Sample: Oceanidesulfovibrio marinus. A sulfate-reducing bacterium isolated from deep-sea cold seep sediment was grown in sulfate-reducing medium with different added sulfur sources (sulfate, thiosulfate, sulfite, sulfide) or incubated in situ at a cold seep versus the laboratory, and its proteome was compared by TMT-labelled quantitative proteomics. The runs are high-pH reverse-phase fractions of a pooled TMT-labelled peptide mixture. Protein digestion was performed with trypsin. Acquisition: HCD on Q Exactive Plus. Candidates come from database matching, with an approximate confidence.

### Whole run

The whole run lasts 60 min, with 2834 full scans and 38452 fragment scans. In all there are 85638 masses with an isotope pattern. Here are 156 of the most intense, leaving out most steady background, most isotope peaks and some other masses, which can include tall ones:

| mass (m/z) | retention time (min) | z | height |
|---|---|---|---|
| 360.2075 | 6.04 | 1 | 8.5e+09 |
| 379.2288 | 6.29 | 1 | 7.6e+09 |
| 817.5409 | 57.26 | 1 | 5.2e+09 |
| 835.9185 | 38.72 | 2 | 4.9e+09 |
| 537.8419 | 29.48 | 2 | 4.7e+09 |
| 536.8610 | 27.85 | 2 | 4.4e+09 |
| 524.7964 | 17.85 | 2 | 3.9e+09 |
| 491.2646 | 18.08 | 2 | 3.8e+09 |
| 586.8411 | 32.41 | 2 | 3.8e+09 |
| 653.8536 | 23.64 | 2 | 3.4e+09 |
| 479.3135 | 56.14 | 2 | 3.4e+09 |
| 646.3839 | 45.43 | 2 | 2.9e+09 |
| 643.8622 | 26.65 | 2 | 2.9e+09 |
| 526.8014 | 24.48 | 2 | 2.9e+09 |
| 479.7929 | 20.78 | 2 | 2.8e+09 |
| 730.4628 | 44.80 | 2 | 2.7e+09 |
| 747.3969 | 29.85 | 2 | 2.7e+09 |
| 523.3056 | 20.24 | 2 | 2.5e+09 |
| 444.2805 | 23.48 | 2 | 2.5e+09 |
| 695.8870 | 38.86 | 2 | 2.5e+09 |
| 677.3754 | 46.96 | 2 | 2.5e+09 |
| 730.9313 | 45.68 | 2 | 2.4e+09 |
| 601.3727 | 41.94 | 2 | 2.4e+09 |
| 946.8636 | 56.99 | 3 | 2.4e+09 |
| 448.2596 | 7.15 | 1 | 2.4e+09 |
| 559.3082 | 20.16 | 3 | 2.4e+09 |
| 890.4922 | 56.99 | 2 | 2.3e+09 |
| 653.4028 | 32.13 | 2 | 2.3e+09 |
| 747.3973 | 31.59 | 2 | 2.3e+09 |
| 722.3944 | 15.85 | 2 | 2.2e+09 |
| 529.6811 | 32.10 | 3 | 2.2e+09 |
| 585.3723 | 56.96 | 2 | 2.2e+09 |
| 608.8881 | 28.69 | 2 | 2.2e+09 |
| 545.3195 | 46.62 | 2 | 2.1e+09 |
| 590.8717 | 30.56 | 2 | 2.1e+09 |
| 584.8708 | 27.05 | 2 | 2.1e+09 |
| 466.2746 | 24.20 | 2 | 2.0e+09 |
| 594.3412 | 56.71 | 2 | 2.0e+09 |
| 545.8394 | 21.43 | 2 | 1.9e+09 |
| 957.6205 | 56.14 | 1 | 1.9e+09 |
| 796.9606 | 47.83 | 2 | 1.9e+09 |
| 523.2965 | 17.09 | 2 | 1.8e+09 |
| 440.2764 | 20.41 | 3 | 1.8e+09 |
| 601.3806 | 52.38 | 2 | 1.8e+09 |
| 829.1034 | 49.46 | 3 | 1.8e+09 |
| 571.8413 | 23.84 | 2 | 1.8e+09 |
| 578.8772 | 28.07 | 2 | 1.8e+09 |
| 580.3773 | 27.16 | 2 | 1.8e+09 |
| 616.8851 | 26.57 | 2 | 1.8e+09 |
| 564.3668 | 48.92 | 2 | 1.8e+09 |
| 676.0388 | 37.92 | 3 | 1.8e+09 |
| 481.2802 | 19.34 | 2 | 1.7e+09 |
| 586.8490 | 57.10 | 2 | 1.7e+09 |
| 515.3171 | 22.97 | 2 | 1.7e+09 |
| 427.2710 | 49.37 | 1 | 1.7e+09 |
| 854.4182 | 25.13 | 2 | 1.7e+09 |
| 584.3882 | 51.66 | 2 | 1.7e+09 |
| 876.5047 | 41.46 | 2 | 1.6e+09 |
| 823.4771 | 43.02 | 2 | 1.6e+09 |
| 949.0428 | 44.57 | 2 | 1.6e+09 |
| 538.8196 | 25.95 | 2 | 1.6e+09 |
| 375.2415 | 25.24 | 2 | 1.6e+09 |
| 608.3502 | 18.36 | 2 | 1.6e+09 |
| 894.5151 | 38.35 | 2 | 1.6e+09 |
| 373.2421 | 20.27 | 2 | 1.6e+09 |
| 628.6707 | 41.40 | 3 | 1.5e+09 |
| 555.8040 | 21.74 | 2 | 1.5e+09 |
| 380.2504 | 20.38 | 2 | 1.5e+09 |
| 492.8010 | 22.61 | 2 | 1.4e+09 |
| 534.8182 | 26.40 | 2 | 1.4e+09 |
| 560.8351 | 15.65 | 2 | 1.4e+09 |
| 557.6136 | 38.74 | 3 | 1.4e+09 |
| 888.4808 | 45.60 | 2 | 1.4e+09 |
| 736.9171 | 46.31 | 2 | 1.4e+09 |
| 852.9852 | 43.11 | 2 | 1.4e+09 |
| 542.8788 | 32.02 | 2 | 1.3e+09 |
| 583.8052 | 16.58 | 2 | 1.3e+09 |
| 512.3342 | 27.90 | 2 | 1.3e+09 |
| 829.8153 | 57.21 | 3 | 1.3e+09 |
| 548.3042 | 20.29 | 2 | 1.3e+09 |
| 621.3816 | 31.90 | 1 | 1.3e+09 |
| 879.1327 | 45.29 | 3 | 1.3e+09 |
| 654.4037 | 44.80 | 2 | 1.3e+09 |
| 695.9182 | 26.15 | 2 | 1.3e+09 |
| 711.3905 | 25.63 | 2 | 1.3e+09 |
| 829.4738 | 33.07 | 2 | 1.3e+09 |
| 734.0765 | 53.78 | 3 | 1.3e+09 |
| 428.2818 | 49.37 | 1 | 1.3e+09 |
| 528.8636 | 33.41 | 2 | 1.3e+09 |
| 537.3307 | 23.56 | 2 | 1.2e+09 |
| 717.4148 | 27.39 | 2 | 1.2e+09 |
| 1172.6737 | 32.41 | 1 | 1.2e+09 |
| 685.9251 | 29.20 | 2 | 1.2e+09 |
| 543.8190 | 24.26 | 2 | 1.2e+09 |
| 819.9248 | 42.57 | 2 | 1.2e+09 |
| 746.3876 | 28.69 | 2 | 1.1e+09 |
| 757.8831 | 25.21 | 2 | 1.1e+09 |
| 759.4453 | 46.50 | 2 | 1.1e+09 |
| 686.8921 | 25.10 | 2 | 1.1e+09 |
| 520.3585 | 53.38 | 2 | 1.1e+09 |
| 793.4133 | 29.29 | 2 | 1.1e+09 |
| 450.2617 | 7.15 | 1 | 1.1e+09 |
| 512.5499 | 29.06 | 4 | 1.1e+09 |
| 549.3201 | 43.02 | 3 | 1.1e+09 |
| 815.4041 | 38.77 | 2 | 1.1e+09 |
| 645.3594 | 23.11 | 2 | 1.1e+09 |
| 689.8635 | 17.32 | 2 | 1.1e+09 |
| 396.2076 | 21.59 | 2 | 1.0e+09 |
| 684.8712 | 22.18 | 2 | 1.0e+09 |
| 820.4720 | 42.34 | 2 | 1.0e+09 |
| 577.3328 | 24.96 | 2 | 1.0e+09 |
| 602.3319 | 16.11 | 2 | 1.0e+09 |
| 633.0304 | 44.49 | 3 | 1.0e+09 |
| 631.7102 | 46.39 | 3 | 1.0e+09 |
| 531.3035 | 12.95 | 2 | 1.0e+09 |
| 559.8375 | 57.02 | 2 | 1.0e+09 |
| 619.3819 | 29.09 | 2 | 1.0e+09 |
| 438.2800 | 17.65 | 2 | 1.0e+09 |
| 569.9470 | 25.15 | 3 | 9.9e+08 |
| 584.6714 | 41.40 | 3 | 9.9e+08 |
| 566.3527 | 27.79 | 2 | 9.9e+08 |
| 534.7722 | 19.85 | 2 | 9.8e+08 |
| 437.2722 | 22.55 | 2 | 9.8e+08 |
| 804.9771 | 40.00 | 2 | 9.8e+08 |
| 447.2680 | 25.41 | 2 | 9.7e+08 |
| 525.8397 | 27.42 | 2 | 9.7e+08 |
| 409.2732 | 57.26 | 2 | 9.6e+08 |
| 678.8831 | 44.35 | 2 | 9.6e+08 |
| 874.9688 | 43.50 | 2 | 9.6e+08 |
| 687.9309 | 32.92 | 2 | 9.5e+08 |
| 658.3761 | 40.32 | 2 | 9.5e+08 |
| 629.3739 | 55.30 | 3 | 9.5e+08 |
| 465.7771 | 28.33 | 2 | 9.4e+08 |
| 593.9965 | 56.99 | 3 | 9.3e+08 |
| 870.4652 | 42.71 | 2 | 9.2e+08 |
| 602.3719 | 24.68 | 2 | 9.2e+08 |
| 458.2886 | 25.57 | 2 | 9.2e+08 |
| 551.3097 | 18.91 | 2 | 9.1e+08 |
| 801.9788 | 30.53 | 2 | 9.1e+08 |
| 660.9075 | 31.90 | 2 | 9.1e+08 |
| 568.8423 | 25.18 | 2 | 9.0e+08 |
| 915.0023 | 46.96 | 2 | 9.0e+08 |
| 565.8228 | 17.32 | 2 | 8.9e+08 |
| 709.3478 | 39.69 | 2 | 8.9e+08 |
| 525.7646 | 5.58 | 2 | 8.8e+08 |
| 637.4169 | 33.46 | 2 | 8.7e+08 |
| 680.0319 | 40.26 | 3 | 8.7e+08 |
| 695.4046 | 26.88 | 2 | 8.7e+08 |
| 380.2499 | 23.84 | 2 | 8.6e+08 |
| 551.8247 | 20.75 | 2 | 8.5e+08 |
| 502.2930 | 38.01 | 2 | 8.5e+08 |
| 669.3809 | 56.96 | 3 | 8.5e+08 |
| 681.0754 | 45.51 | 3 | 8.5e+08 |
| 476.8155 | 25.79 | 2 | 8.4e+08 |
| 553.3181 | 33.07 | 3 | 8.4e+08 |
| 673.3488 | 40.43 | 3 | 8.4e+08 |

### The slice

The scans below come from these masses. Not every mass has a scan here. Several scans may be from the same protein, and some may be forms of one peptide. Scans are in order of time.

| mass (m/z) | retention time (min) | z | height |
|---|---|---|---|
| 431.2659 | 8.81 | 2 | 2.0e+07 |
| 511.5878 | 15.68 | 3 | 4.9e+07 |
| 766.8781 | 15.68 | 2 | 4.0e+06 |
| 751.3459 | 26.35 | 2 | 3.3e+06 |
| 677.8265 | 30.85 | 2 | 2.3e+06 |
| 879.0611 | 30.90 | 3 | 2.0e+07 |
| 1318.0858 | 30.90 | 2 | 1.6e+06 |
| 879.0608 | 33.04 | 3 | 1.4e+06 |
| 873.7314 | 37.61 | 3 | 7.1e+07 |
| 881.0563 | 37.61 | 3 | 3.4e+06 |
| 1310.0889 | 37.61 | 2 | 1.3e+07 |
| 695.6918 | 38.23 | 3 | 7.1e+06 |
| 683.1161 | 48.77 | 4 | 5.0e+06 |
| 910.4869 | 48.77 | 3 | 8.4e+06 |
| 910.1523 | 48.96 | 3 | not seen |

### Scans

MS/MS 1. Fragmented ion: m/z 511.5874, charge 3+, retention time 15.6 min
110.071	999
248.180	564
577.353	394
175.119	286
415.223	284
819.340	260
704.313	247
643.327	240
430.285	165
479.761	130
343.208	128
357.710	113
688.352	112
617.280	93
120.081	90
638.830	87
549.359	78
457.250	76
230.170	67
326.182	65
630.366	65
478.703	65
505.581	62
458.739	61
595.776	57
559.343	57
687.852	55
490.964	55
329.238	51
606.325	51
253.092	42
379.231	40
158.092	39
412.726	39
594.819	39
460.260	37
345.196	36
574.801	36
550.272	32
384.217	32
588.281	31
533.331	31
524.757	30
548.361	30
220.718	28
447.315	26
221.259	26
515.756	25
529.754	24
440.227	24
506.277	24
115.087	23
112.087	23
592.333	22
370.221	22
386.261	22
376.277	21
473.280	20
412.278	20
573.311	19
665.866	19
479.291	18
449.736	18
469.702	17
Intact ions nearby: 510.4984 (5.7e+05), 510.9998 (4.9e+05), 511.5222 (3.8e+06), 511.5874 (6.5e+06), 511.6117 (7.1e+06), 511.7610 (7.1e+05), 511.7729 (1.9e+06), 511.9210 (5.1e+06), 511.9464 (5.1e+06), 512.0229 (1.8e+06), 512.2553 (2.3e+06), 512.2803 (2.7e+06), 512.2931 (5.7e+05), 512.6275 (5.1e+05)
Proposed peptides:
1. (tmt)-VTFHDSC(cam)NPAR: 99%
From: (Fe-S)-binding protein (DQK91_17340, A0A6P1ZEM3)
Annotated peaks: y1 = 175.119 | y3 = 343.208 | y4 = 457.250 | y5 = 617.280 | y6 = 704.313 | y7 = 819.340 | y8(2+) = 478.703 | b1 = 329.238 | b2 = 430.285 | b3 = 577.353 | b4(2+) = 357.710 | b5(2+) = 415.223 | b6(2+) = 458.739 | b8(2+) = 595.776 | y1-17 = 158.092 | y3-17 = 326.182 | y4-17 = 440.227 | y8-18(2+) = 469.702 | b2-18 = 412.278 | b3-18 = 559.343 | b6-18(2+) = 449.736 | b7-18(2+) = 529.754 | a3 = 549.359 | p-18(3+) = 505.581 | int HD = 253.092 | imm H = 110.071 | imm R-17 = 112.087 | imm F = 120.081 | tag ion = 230.170

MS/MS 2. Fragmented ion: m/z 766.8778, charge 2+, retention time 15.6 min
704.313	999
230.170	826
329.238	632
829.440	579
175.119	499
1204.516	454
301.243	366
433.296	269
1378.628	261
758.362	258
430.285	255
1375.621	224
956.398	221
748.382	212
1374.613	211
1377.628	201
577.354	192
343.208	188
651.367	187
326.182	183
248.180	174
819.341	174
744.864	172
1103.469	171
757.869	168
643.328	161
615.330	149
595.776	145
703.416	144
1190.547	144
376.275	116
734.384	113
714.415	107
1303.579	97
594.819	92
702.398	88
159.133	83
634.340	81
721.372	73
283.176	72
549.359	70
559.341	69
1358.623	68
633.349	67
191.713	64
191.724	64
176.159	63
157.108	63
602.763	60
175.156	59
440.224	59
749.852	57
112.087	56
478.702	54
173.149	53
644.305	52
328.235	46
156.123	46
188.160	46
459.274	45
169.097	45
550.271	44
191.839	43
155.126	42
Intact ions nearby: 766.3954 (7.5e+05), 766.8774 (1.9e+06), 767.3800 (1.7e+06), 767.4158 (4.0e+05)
The same neutral mass as scan 1, at another charge and at about the same time. Shared peaks include that scan's b2, b3, b8(2+), y1, y3, y6, y7 and y8(2+).
Proposed peptides:
1. (tmt)-VTFHDSC(cam)NPAR: 99%
From: (Fe-S)-binding protein (DQK91_17340, A0A6P1ZEM3)
Annotated peaks: y1 = 175.119 | y3 = 343.208 | y6 = 704.313 | y7 = 819.341 | y8 = 956.398 | y8(2+) = 478.702 | y9 = 1103.469 | y10 = 1204.516 | y10(2+) = 602.763 | b1 = 329.238 | b2 = 430.285 | b3 = 577.354 | b4 = 714.415 | b5 = 829.440 | b8 = 1190.547 | b8(2+) = 595.776 | b9(2+) = 644.305 | b10 = 1358.623 | y1-18 = 157.108 | y3-17 = 326.182 | y4-17 = 440.224 | b3-18 = 559.341 | a1 = 301.243 | a3 = 549.359 | p-18(2+) = 757.869 | p-17(2+) = 758.362 | int PA = 169.097 | imm R-17 = 112.087 | tag ion = 230.170

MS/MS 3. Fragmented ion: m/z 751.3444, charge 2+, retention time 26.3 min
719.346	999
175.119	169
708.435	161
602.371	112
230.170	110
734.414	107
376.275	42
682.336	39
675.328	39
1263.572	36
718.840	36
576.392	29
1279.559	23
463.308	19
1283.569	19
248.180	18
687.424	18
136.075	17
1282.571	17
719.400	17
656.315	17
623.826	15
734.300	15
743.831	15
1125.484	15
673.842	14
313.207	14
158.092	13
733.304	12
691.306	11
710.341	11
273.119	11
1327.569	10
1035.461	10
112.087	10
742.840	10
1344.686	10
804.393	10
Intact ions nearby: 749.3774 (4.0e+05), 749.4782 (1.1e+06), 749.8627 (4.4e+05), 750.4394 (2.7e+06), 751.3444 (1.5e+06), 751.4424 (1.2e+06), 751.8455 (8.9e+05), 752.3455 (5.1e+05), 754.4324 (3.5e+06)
Proposed peptides:
1. (tmt)-M(ox)MSC(cam)IC(cam)AIDR: 55%
From: (Fe-S)-binding protein (DQK91_17340, A0A6P1ZEM3), if the peptide is right
Annotated peaks: y1 = 175.119 | y9 = 1125.484 | b9 = 1327.569 | y1-17 = 158.092 | y2-17 = 273.119 | b4-64 = 691.306 | b5-64 = 804.393 | b7-64 = 1035.461 | b9-64 = 1263.572 | p-64(2+) = 719.346 | p-17(2+) = 742.840 | imm R-17 = 112.087 | tag ion = 230.170

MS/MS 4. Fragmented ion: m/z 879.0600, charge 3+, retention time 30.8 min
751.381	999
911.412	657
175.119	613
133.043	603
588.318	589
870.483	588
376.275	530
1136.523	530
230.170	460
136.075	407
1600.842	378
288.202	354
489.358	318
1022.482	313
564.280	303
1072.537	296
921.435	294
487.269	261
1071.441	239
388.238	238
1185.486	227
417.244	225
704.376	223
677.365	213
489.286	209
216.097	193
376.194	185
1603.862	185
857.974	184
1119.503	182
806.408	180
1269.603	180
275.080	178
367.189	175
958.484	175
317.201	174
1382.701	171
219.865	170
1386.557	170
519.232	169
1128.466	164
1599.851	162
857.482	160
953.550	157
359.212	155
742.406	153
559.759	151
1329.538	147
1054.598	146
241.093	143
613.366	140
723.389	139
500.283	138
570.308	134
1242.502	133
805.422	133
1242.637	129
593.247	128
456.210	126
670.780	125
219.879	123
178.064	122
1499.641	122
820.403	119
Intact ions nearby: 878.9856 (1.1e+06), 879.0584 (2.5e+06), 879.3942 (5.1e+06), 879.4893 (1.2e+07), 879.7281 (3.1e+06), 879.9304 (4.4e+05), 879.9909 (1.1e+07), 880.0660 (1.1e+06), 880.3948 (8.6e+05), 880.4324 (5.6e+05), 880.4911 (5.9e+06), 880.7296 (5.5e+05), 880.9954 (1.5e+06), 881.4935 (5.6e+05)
Proposed peptides:
1. (tmt)-EQTYC(cam)C(cam)GGGSGLNTDEIM(ox)EIR: 99%
From: (Fe-S)-binding protein (DQK91_17340, A0A6P1ZEM3)
Annotated peaks: y1 = 175.119 | y2 = 288.202 | y3 = 417.244 | y4 = 564.280 | y5 = 677.365 | y6 = 806.408 | y7 = 921.435 | y8 = 1022.482 | y9 = 1136.523 | b1 = 359.212 | b2 = 487.269 | b3 = 588.318 | b4 = 751.381 | b5 = 911.412 | b6 = 1071.441 | b7 = 1128.466 | b8 = 1185.486 | b9 = 1242.502 | b10 = 1329.538 | b11 = 1386.557 | b12 = 1499.641 | y4-64 = 500.283 | y5-64 = 613.366 | y6-64 = 742.406 | y8-64 = 958.484 | y9-17 = 1119.503 | y9-18(2+) = 559.759 | y11-64 = 1242.637 | b3-18 = 570.308 | a4 = 723.389 | int NT = 216.097 | int C(cam)GG = 275.080 | imm C(cam) = 133.043 | imm Y = 136.075 | tag ion = 230.170
Looks chimeric with: (tmt)-SATSQTSFTELK(tmt)/2 at m/z 879.49, with y1 = 376.275 | b2 = 388.238 | b3 = 489.286 | y2 = 489.358 | b5 = 704.376 | b6 = 805.422 | y6 = 953.550 | y7 = 1054.598 | b11 = 1382.701

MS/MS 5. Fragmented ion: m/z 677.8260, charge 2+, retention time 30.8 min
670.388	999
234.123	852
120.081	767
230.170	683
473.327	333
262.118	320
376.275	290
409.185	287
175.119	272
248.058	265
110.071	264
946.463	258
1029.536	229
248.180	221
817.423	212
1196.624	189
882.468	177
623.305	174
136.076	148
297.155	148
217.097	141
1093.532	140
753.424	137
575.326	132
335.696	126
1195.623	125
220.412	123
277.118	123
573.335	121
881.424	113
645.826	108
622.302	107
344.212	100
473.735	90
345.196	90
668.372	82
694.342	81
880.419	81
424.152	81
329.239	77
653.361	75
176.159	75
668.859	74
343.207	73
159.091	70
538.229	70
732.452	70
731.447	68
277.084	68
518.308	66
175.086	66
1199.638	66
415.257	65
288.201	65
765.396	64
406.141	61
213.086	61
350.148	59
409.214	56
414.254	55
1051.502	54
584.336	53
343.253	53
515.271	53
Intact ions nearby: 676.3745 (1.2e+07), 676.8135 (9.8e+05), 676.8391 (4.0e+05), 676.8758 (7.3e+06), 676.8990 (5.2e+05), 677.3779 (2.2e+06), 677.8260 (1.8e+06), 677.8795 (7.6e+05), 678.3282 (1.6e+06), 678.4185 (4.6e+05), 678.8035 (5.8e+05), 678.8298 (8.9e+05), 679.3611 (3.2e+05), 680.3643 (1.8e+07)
Proposed peptides:
1. NFFEM(ox)PPSTIR: 99%
From: (Fe-S)-binding protein (DQK91_17340, A0A6P1ZEM3)
Annotated peaks: y1 = 175.119 | y2 = 288.201 | y5 = 573.335 | y6 = 670.388 | y6(2+) = 335.696 | y7 = 817.423 | y7(2+) = 409.214 | y8 = 946.463 | y8(2+) = 473.735 | y9 = 1093.532 | b2 = 262.118 | b3 = 409.185 | b4 = 538.229 | y6-17 = 653.361 | y7-64 = 753.424 | y8-64 = 882.468 | y9-64 = 1029.536 | a2 = 234.123 | p-64(2+) = 645.826 | int EM(ox) = 277.084 | int FE = 277.118 | int FEM(ox)-18 = 406.141 | int FEM(ox) = 424.152 | imm F = 120.081

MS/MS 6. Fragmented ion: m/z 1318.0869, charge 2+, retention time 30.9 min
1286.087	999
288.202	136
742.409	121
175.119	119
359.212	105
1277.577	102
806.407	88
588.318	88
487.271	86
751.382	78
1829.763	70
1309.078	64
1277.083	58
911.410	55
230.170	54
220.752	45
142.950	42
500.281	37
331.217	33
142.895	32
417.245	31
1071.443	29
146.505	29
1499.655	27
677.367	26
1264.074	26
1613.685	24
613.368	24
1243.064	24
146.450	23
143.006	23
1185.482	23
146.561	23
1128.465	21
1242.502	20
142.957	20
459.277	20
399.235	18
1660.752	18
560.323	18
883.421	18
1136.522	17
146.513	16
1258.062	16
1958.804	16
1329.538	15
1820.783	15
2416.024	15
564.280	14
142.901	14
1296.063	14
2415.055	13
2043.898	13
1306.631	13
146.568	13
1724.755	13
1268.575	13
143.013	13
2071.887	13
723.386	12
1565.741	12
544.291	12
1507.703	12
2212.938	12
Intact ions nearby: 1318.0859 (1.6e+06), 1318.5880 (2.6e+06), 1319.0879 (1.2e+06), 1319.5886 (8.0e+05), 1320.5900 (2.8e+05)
The same neutral mass as scan 4, at another charge and at about the same time. Recurring here: scan 4's b12, y1, y2, y3, y4, y5, y6 and y9.
Proposed peptides:
1. (tmt)-EQTYC(cam)C(cam)GGGSGLNTDEIM(ox)EIR: 99%
From: (Fe-S)-binding protein (DQK91_17340, A0A6P1ZEM3)
Annotated peaks: y1 = 175.119 | y2 = 288.202 | y3 = 417.245 | y4 = 564.280 | y5 = 677.367 | y6 = 806.407 | y9 = 1136.522 | y11 = 1306.631 | y14 = 1507.703 | y16 = 1724.755 | b1 = 359.212 | b2 = 487.271 | b3 = 588.318 | b4 = 751.382 | b5 = 911.410 | b6 = 1071.443 | b7 = 1128.465 | b8 = 1185.482 | b9 = 1242.502 | b10 = 1329.538 | b12 = 1499.655 | b13 = 1613.685 | b15 = 1829.763 | b16 = 1958.804 | b17 = 2071.887 | y3-18 = 399.235 | y4-64 = 500.281 | y5-64 = 613.368 | y6-64 = 742.409 | y16-64 = 1660.752 | y17-64 = 1820.783 | a1 = 331.217 | a2 = 459.277 | a3 = 560.323 | a4 = 723.386 | a5 = 883.421 | a17 = 2043.898 | p-64(2+) = 1286.087 | p-18(2+) = 1309.078 | tag ion = 230.170

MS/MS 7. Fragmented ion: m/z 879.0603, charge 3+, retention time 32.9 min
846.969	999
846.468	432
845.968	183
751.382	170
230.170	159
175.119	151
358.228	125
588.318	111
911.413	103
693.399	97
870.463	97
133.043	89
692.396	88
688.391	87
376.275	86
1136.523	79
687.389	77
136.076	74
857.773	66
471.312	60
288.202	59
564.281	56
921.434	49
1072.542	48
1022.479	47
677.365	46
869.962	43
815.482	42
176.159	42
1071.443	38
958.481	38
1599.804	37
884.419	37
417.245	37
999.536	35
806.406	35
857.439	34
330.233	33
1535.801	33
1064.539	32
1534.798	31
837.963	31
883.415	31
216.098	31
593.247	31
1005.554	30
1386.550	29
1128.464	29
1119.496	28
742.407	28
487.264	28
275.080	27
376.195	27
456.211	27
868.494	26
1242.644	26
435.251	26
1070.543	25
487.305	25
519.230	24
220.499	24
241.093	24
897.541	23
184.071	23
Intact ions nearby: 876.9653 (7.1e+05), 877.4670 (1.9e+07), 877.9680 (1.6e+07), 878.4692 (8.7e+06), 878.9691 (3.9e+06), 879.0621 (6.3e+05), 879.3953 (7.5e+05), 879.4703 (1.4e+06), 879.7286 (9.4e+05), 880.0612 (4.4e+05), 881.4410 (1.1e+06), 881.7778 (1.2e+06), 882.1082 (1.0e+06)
The same neutral mass as scan 6, at another charge, but 2 min later. Recurring here: that scan's b7, y1, y2, y3, y4, y5, y6 and y9.
Proposed peptides:
1. (tmt)-EQTYC(cam)C(cam)GGGSGLNTDEIM(ox)EIR: 98%
From: (Fe-S)-binding protein (DQK91_17340, A0A6P1ZEM3)
Annotated peaks: y1 = 175.119 | y2 = 288.202 | y3 = 417.245 | y4 = 564.281 | y5 = 677.365 | y6 = 806.406 | y7 = 921.434 | y8 = 1022.479 | y9 = 1136.523 | b3 = 588.318 | b4 = 751.382 | b5 = 911.413 | b6 = 1071.443 | b7 = 1128.464 | b11 = 1386.550 | y6-64 = 742.407 | y7-64 = 857.439 | y8-64 = 958.481 | y9-17 = 1119.496 | a5 = 883.415 | int C(cam)GG = 275.080 | imm C(cam) = 133.043 | imm Y = 136.076 | tag ion = 230.170

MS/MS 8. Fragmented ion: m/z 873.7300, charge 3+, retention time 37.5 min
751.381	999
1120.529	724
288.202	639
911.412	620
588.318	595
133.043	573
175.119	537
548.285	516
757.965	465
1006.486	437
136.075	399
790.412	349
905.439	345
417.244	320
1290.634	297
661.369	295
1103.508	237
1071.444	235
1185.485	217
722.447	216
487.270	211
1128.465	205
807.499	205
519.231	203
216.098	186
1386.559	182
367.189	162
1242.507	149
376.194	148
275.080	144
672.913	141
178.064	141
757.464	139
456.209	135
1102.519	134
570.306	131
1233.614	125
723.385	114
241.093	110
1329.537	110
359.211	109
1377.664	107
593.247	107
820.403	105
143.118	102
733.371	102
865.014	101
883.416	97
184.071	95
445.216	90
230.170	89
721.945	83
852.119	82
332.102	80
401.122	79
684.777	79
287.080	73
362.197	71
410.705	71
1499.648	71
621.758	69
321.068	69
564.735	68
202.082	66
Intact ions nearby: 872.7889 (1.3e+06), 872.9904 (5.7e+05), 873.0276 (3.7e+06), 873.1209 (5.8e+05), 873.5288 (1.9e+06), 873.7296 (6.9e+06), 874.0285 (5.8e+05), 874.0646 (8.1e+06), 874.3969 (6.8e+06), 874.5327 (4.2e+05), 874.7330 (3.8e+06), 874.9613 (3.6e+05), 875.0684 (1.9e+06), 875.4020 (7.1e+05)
Compared with scan 4, this peptide measures about 15.99 Da lighter. Shared peaks include that scan's b8, b9, b10, b11, b12, y1, y2 and y3. Moved by the same mass: that scan's y4 to 548.285, y5 to 661.369, y6 to 790.412, y7 to 905.439, y8 to 1006.486.
Proposed peptides:
1. (tmt)-EQTYC(cam)C(cam)GGGSGLNTDEIMEIR: 99%
From: (Fe-S)-binding protein (DQK91_17340, A0A6P1ZEM3)
Annotated peaks: y1 = 175.119 | y2 = 288.202 | y3 = 417.244 | y4 = 548.285 | y5 = 661.369 | y6 = 790.412 | y7 = 905.439 | y8 = 1006.486 | y9 = 1120.529 | y10 = 1233.614 | y11 = 1290.634 | y12 = 1377.664 | b1 = 359.211 | b2 = 487.270 | b3 = 588.318 | b4 = 751.381 | b5 = 911.412 | b6 = 1071.444 | b7 = 1128.465 | b8 = 1185.485 | b9 = 1242.507 | b10 = 1329.537 | b11 = 1386.559 | b12 = 1499.648 | y9-18 = 1102.519 | y9-17 = 1103.508 | b3-18 = 570.306 | b4-18 = 733.371 | a4 = 723.385 | a5 = 883.416 | int GGS-18 = 184.071 | int GGS = 202.082 | int NT = 216.098 | int C(cam)GG = 275.080 | int C(cam)C(cam) = 321.068 | int C(cam)GGG = 332.102 | imm C(cam) = 133.043 | imm Y = 136.075 | tag ion = 230.170

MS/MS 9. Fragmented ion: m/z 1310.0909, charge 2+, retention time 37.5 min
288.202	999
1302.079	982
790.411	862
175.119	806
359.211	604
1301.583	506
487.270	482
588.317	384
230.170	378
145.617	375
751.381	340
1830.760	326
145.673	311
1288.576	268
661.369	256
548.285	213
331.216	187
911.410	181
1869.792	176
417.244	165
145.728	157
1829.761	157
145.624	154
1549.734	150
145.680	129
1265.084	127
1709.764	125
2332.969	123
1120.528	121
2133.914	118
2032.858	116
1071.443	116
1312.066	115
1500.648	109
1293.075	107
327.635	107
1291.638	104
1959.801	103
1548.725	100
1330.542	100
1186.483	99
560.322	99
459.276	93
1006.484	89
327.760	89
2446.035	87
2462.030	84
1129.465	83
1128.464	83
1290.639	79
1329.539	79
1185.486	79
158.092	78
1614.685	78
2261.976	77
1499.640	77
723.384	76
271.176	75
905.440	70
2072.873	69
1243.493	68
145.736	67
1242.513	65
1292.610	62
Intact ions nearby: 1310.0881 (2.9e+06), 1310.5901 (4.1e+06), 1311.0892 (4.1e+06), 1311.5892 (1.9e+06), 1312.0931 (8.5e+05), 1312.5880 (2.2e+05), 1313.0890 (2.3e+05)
Same neutral mass as scan 8, at another charge and at about the same time. Shared peaks include that scan's y3, y4, y5, y6, y7, y8, y9 and y11.
Proposed peptides:
1. (tmt)-EQTYC(cam)C(cam)GGGSGLNTDEIMEIR: 99%
From: (Fe-S)-binding protein (DQK91_17340, A0A6P1ZEM3)
Annotated peaks: y1 = 175.119 | y2 = 288.202 | y3 = 417.244 | y4 = 548.285 | y5 = 661.369 | y6 = 790.411 | y7 = 905.440 | y8 = 1006.484 | y9 = 1120.528 | y11 = 1290.639 | y15 = 1548.725 | b1 = 359.211 | b2 = 487.270 | b3 = 588.317 | b4 = 751.381 | b5 = 911.410 | b6 = 1071.443 | b7 = 1128.464 | b8 = 1185.486 | b9 = 1242.513 | b10 = 1329.539 | b12 = 1499.640 | b15 = 1829.761 | y1-17 = 158.092 | y2-17 = 271.176 | a1 = 331.216 | a2 = 459.276 | a3 = 560.322 | a4 = 723.384 | p-17(2+) = 1301.583 | tag ion = 230.170 | b7 isotope = 1129.465 | b8 isotope = 1186.483 | y11 isotope = 1291.638 | p-17(2+) isotope = 1302.079 | b10 isotope = 1330.542 | b12 isotope = 1500.648 | y15 isotope = 1549.734 | b15 isotope = 1830.760

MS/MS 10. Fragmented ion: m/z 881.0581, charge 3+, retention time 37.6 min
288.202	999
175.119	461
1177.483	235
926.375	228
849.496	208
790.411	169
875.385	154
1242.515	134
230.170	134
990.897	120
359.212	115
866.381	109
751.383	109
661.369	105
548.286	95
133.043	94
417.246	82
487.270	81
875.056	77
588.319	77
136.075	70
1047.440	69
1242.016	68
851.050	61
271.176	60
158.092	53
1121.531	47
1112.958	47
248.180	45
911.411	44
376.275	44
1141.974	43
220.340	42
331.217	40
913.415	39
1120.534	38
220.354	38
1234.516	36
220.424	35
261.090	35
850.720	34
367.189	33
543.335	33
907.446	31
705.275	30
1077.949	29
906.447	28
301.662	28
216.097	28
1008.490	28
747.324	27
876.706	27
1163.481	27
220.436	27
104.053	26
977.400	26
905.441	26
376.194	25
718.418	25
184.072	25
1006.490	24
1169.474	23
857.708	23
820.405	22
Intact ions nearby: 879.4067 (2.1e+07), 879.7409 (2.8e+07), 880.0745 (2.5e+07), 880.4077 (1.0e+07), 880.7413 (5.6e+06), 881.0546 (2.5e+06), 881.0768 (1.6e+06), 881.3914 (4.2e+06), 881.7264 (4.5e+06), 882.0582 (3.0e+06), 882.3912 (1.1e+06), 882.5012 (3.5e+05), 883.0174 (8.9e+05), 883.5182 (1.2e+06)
Proposed peptides: unassigned

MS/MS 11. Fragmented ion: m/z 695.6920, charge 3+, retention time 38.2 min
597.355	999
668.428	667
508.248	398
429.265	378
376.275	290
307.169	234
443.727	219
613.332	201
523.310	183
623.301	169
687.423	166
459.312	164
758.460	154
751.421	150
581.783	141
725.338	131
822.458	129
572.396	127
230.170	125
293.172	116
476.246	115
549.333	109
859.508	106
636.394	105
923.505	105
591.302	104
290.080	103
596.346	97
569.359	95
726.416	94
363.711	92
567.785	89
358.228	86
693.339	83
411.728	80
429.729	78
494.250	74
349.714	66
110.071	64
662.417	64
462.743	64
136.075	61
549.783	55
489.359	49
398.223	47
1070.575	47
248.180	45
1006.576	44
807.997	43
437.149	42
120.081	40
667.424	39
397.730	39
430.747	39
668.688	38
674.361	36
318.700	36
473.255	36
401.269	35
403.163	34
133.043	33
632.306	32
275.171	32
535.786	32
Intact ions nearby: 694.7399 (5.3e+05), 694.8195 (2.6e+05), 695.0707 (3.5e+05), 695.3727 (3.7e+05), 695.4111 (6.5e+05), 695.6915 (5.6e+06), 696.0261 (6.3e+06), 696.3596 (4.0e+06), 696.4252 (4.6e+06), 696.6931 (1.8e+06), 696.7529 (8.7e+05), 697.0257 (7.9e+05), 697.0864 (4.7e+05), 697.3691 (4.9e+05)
Proposed peptides:
1. (tmt)-M(ox)VHIC(cam)EFTADLM(ox)K(tmt): 99%
From: (Fe-S)-binding protein (DQK91_17340, A0A6P1ZEM3)
Annotated peaks: y1 = 376.275 | y2 = 523.310 | y3 = 636.394 | y3(2+) = 318.700 | y4 = 751.421 | y5 = 822.458 | y5(2+) = 411.728 | y6 = 923.505 | y7 = 1070.575 | y7(2+) = 535.786 | b3 = 613.332 | b3(2+) = 307.169 | b4 = 726.416 | b4(2+) = 363.711 | b5(2+) = 443.727 | b6(2+) = 508.248 | b7(2+) = 581.783 | b8(2+) = 632.306 | b10(2+) = 725.338 | y2-64 = 459.312 | y3-64 = 572.396 | y4-64 = 687.423 | y5-64 = 758.460 | y6-64 = 859.508 | y7-64 = 1006.576 | y8-18(2+) = 591.302 | b3-64 = 549.333 | b4-64 = 662.417 | b8-18(2+) = 623.301 | p-64(3+) = 674.361 | int IC(cam)E = 403.163 | int C(cam)EF = 437.149 | imm H = 110.071 | imm F = 120.081 | imm C(cam) = 133.043 | tag ion = 230.170

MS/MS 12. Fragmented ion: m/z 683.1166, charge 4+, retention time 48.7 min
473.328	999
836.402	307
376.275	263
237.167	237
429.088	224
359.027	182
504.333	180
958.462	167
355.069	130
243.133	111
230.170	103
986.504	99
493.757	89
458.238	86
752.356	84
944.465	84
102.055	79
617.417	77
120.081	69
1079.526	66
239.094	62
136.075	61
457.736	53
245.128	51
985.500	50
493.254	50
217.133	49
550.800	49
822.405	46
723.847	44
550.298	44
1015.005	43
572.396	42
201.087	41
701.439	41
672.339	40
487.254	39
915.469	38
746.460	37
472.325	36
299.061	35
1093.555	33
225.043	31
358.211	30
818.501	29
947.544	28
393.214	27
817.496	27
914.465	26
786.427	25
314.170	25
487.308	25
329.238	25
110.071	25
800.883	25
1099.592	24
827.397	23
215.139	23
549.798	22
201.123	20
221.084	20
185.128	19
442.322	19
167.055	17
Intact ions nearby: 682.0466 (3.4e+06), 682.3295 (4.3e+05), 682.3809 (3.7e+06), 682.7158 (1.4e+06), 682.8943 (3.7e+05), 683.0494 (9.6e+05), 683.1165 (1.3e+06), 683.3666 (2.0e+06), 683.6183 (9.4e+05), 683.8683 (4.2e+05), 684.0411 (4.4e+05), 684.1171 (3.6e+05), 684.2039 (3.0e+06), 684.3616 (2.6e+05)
Proposed peptides:
1. (tmt)-VINQYMDTHN(deam)GPAPFLEVPK(tmt): 90%
From: (Fe-S)-binding protein (DQK91_17340, A0A6P1ZEM3)
Annotated peaks: y1 = 376.275 | y2 = 473.328 | y2(2+) = 237.167 | y3 = 572.396 | y4 = 701.439 | b1 = 329.238 | b2 = 442.322 | b7 = 1093.555 | b10(2+) = 723.847 | b11(2+) = 752.356 | b12(2+) = 800.883 | b13(2+) = 836.402 | b15(2+) = 958.462 | b16(2+) = 1015.005 | b17(2+) = 1079.526 | b13-18(2+) = 827.397 | int LE-28 = 215.139 | int PF-28 = 217.133 | int LE = 243.133 | int PF = 245.128 | int PFL = 358.211 | int PFLE = 487.254 | imm E = 102.055 | imm H = 110.071 | imm F = 120.081 | imm Y = 136.075 | tag ion = 230.170

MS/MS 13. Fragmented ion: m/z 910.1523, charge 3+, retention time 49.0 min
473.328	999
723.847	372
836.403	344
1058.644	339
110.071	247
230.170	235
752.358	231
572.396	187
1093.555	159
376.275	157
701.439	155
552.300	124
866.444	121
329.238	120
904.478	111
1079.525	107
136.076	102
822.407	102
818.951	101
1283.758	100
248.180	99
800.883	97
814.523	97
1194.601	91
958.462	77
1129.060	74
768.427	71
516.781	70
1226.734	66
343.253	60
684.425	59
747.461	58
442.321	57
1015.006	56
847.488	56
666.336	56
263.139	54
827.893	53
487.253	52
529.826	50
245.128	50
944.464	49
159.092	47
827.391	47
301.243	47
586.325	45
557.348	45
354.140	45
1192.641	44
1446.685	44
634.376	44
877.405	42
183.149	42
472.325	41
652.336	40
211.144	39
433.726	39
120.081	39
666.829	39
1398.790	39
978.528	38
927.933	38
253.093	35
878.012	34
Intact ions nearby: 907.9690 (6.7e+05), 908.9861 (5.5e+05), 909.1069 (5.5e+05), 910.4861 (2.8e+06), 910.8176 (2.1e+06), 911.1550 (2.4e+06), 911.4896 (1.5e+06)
Against scan 12, this peptide measures about 1.00 Da lighter. Shared peaks include scan 12's b1, b2, b7, y1, y2, y3 and y4.
Proposed peptides:
1. (tmt)-VINQYMDTHNGPAPFLEVPK(tmt): 90%
From: (Fe-S)-binding protein (DQK91_17340, A0A6P1ZEM3)
Annotated peaks: y1 = 376.275 | y2 = 473.328 | y3 = 572.396 | y4 = 701.439 | y5 = 814.523 | y7 = 1058.644 | y7(2+) = 529.826 | y9 = 1226.734 | y10 = 1283.758 | b1 = 329.238 | b2 = 442.321 | b4 = 684.425 | b5 = 847.488 | b6 = 978.528 | b7 = 1093.555 | b8 = 1194.601 | b9(2+) = 666.336 | b13-17(2+) = 827.391 | a1 = 301.243 | p-17(3+) = 904.478 | int PF = 245.128 | int DTH = 354.140 | int PFLE = 487.253 | int PFLEV = 586.325 | imm H = 110.071 | imm F = 120.081 | imm Y = 136.076 | tag ion = 230.170 | b13-17(2+) isotope = 827.893

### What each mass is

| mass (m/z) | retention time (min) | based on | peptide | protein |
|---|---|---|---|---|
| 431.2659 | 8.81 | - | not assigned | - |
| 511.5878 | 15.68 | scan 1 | (tmt)-VTFHDSC(cam)NPAR | (Fe-S)-binding protein (A0A6P1ZEM3) |
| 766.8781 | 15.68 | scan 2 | (tmt)-VTFHDSC(cam)NPAR | (Fe-S)-binding protein (A0A6P1ZEM3) |
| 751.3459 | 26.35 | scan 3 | (tmt)-M(ox)MSC(cam)IC(cam)AIDR (uncertain) | (Fe-S)-binding protein (A0A6P1ZEM3), if the peptide is right |
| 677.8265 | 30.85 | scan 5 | NFFEM(ox)PPSTIR | (Fe-S)-binding protein (A0A6P1ZEM3) |
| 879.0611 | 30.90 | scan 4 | (tmt)-EQTYC(cam)C(cam)GGGSGLNTDEIM(ox)EIR | (Fe-S)-binding protein (A0A6P1ZEM3) |
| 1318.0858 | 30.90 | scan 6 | (tmt)-EQTYC(cam)C(cam)GGGSGLNTDEIM(ox)EIR | (Fe-S)-binding protein (A0A6P1ZEM3) |
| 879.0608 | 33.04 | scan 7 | (tmt)-EQTYC(cam)C(cam)GGGSGLNTDEIM(ox)EIR | (Fe-S)-binding protein (A0A6P1ZEM3) |
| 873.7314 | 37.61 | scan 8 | (tmt)-EQTYC(cam)C(cam)GGGSGLNTDEIMEIR | (Fe-S)-binding protein (A0A6P1ZEM3) |
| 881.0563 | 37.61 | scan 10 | not assigned | - |
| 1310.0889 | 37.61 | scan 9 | (tmt)-EQTYC(cam)C(cam)GGGSGLNTDEIMEIR | (Fe-S)-binding protein (A0A6P1ZEM3) |
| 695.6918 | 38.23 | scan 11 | (tmt)-M(ox)VHIC(cam)EFTADLM(ox)K(tmt) | (Fe-S)-binding protein (A0A6P1ZEM3) |
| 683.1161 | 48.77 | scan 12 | (tmt)-VINQYMDTHN(deam)GPAPFLEVPK(tmt) | (Fe-S)-binding protein (A0A6P1ZEM3) |
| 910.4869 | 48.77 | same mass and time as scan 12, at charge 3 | (tmt)-VINQYMDTHN(deam)GPAPFLEVPK(tmt) | (Fe-S)-binding protein (A0A6P1ZEM3) |
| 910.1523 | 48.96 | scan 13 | (tmt)-VINQYMDTHNGPAPFLEVPK(tmt) | (Fe-S)-binding protein (A0A6P1ZEM3) |

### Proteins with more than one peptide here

- Scans 1, 2, 4, 5, 6, 7, 8, 9, 11, 12 and 13: 5 peptides of (Fe-S)-binding protein (DQK91_17340, A0A6P1ZEM3). These scans cover residues 332-351, 367-379, 395-405 and 423-454 of its 535 residues. Scan 3 may belong here too.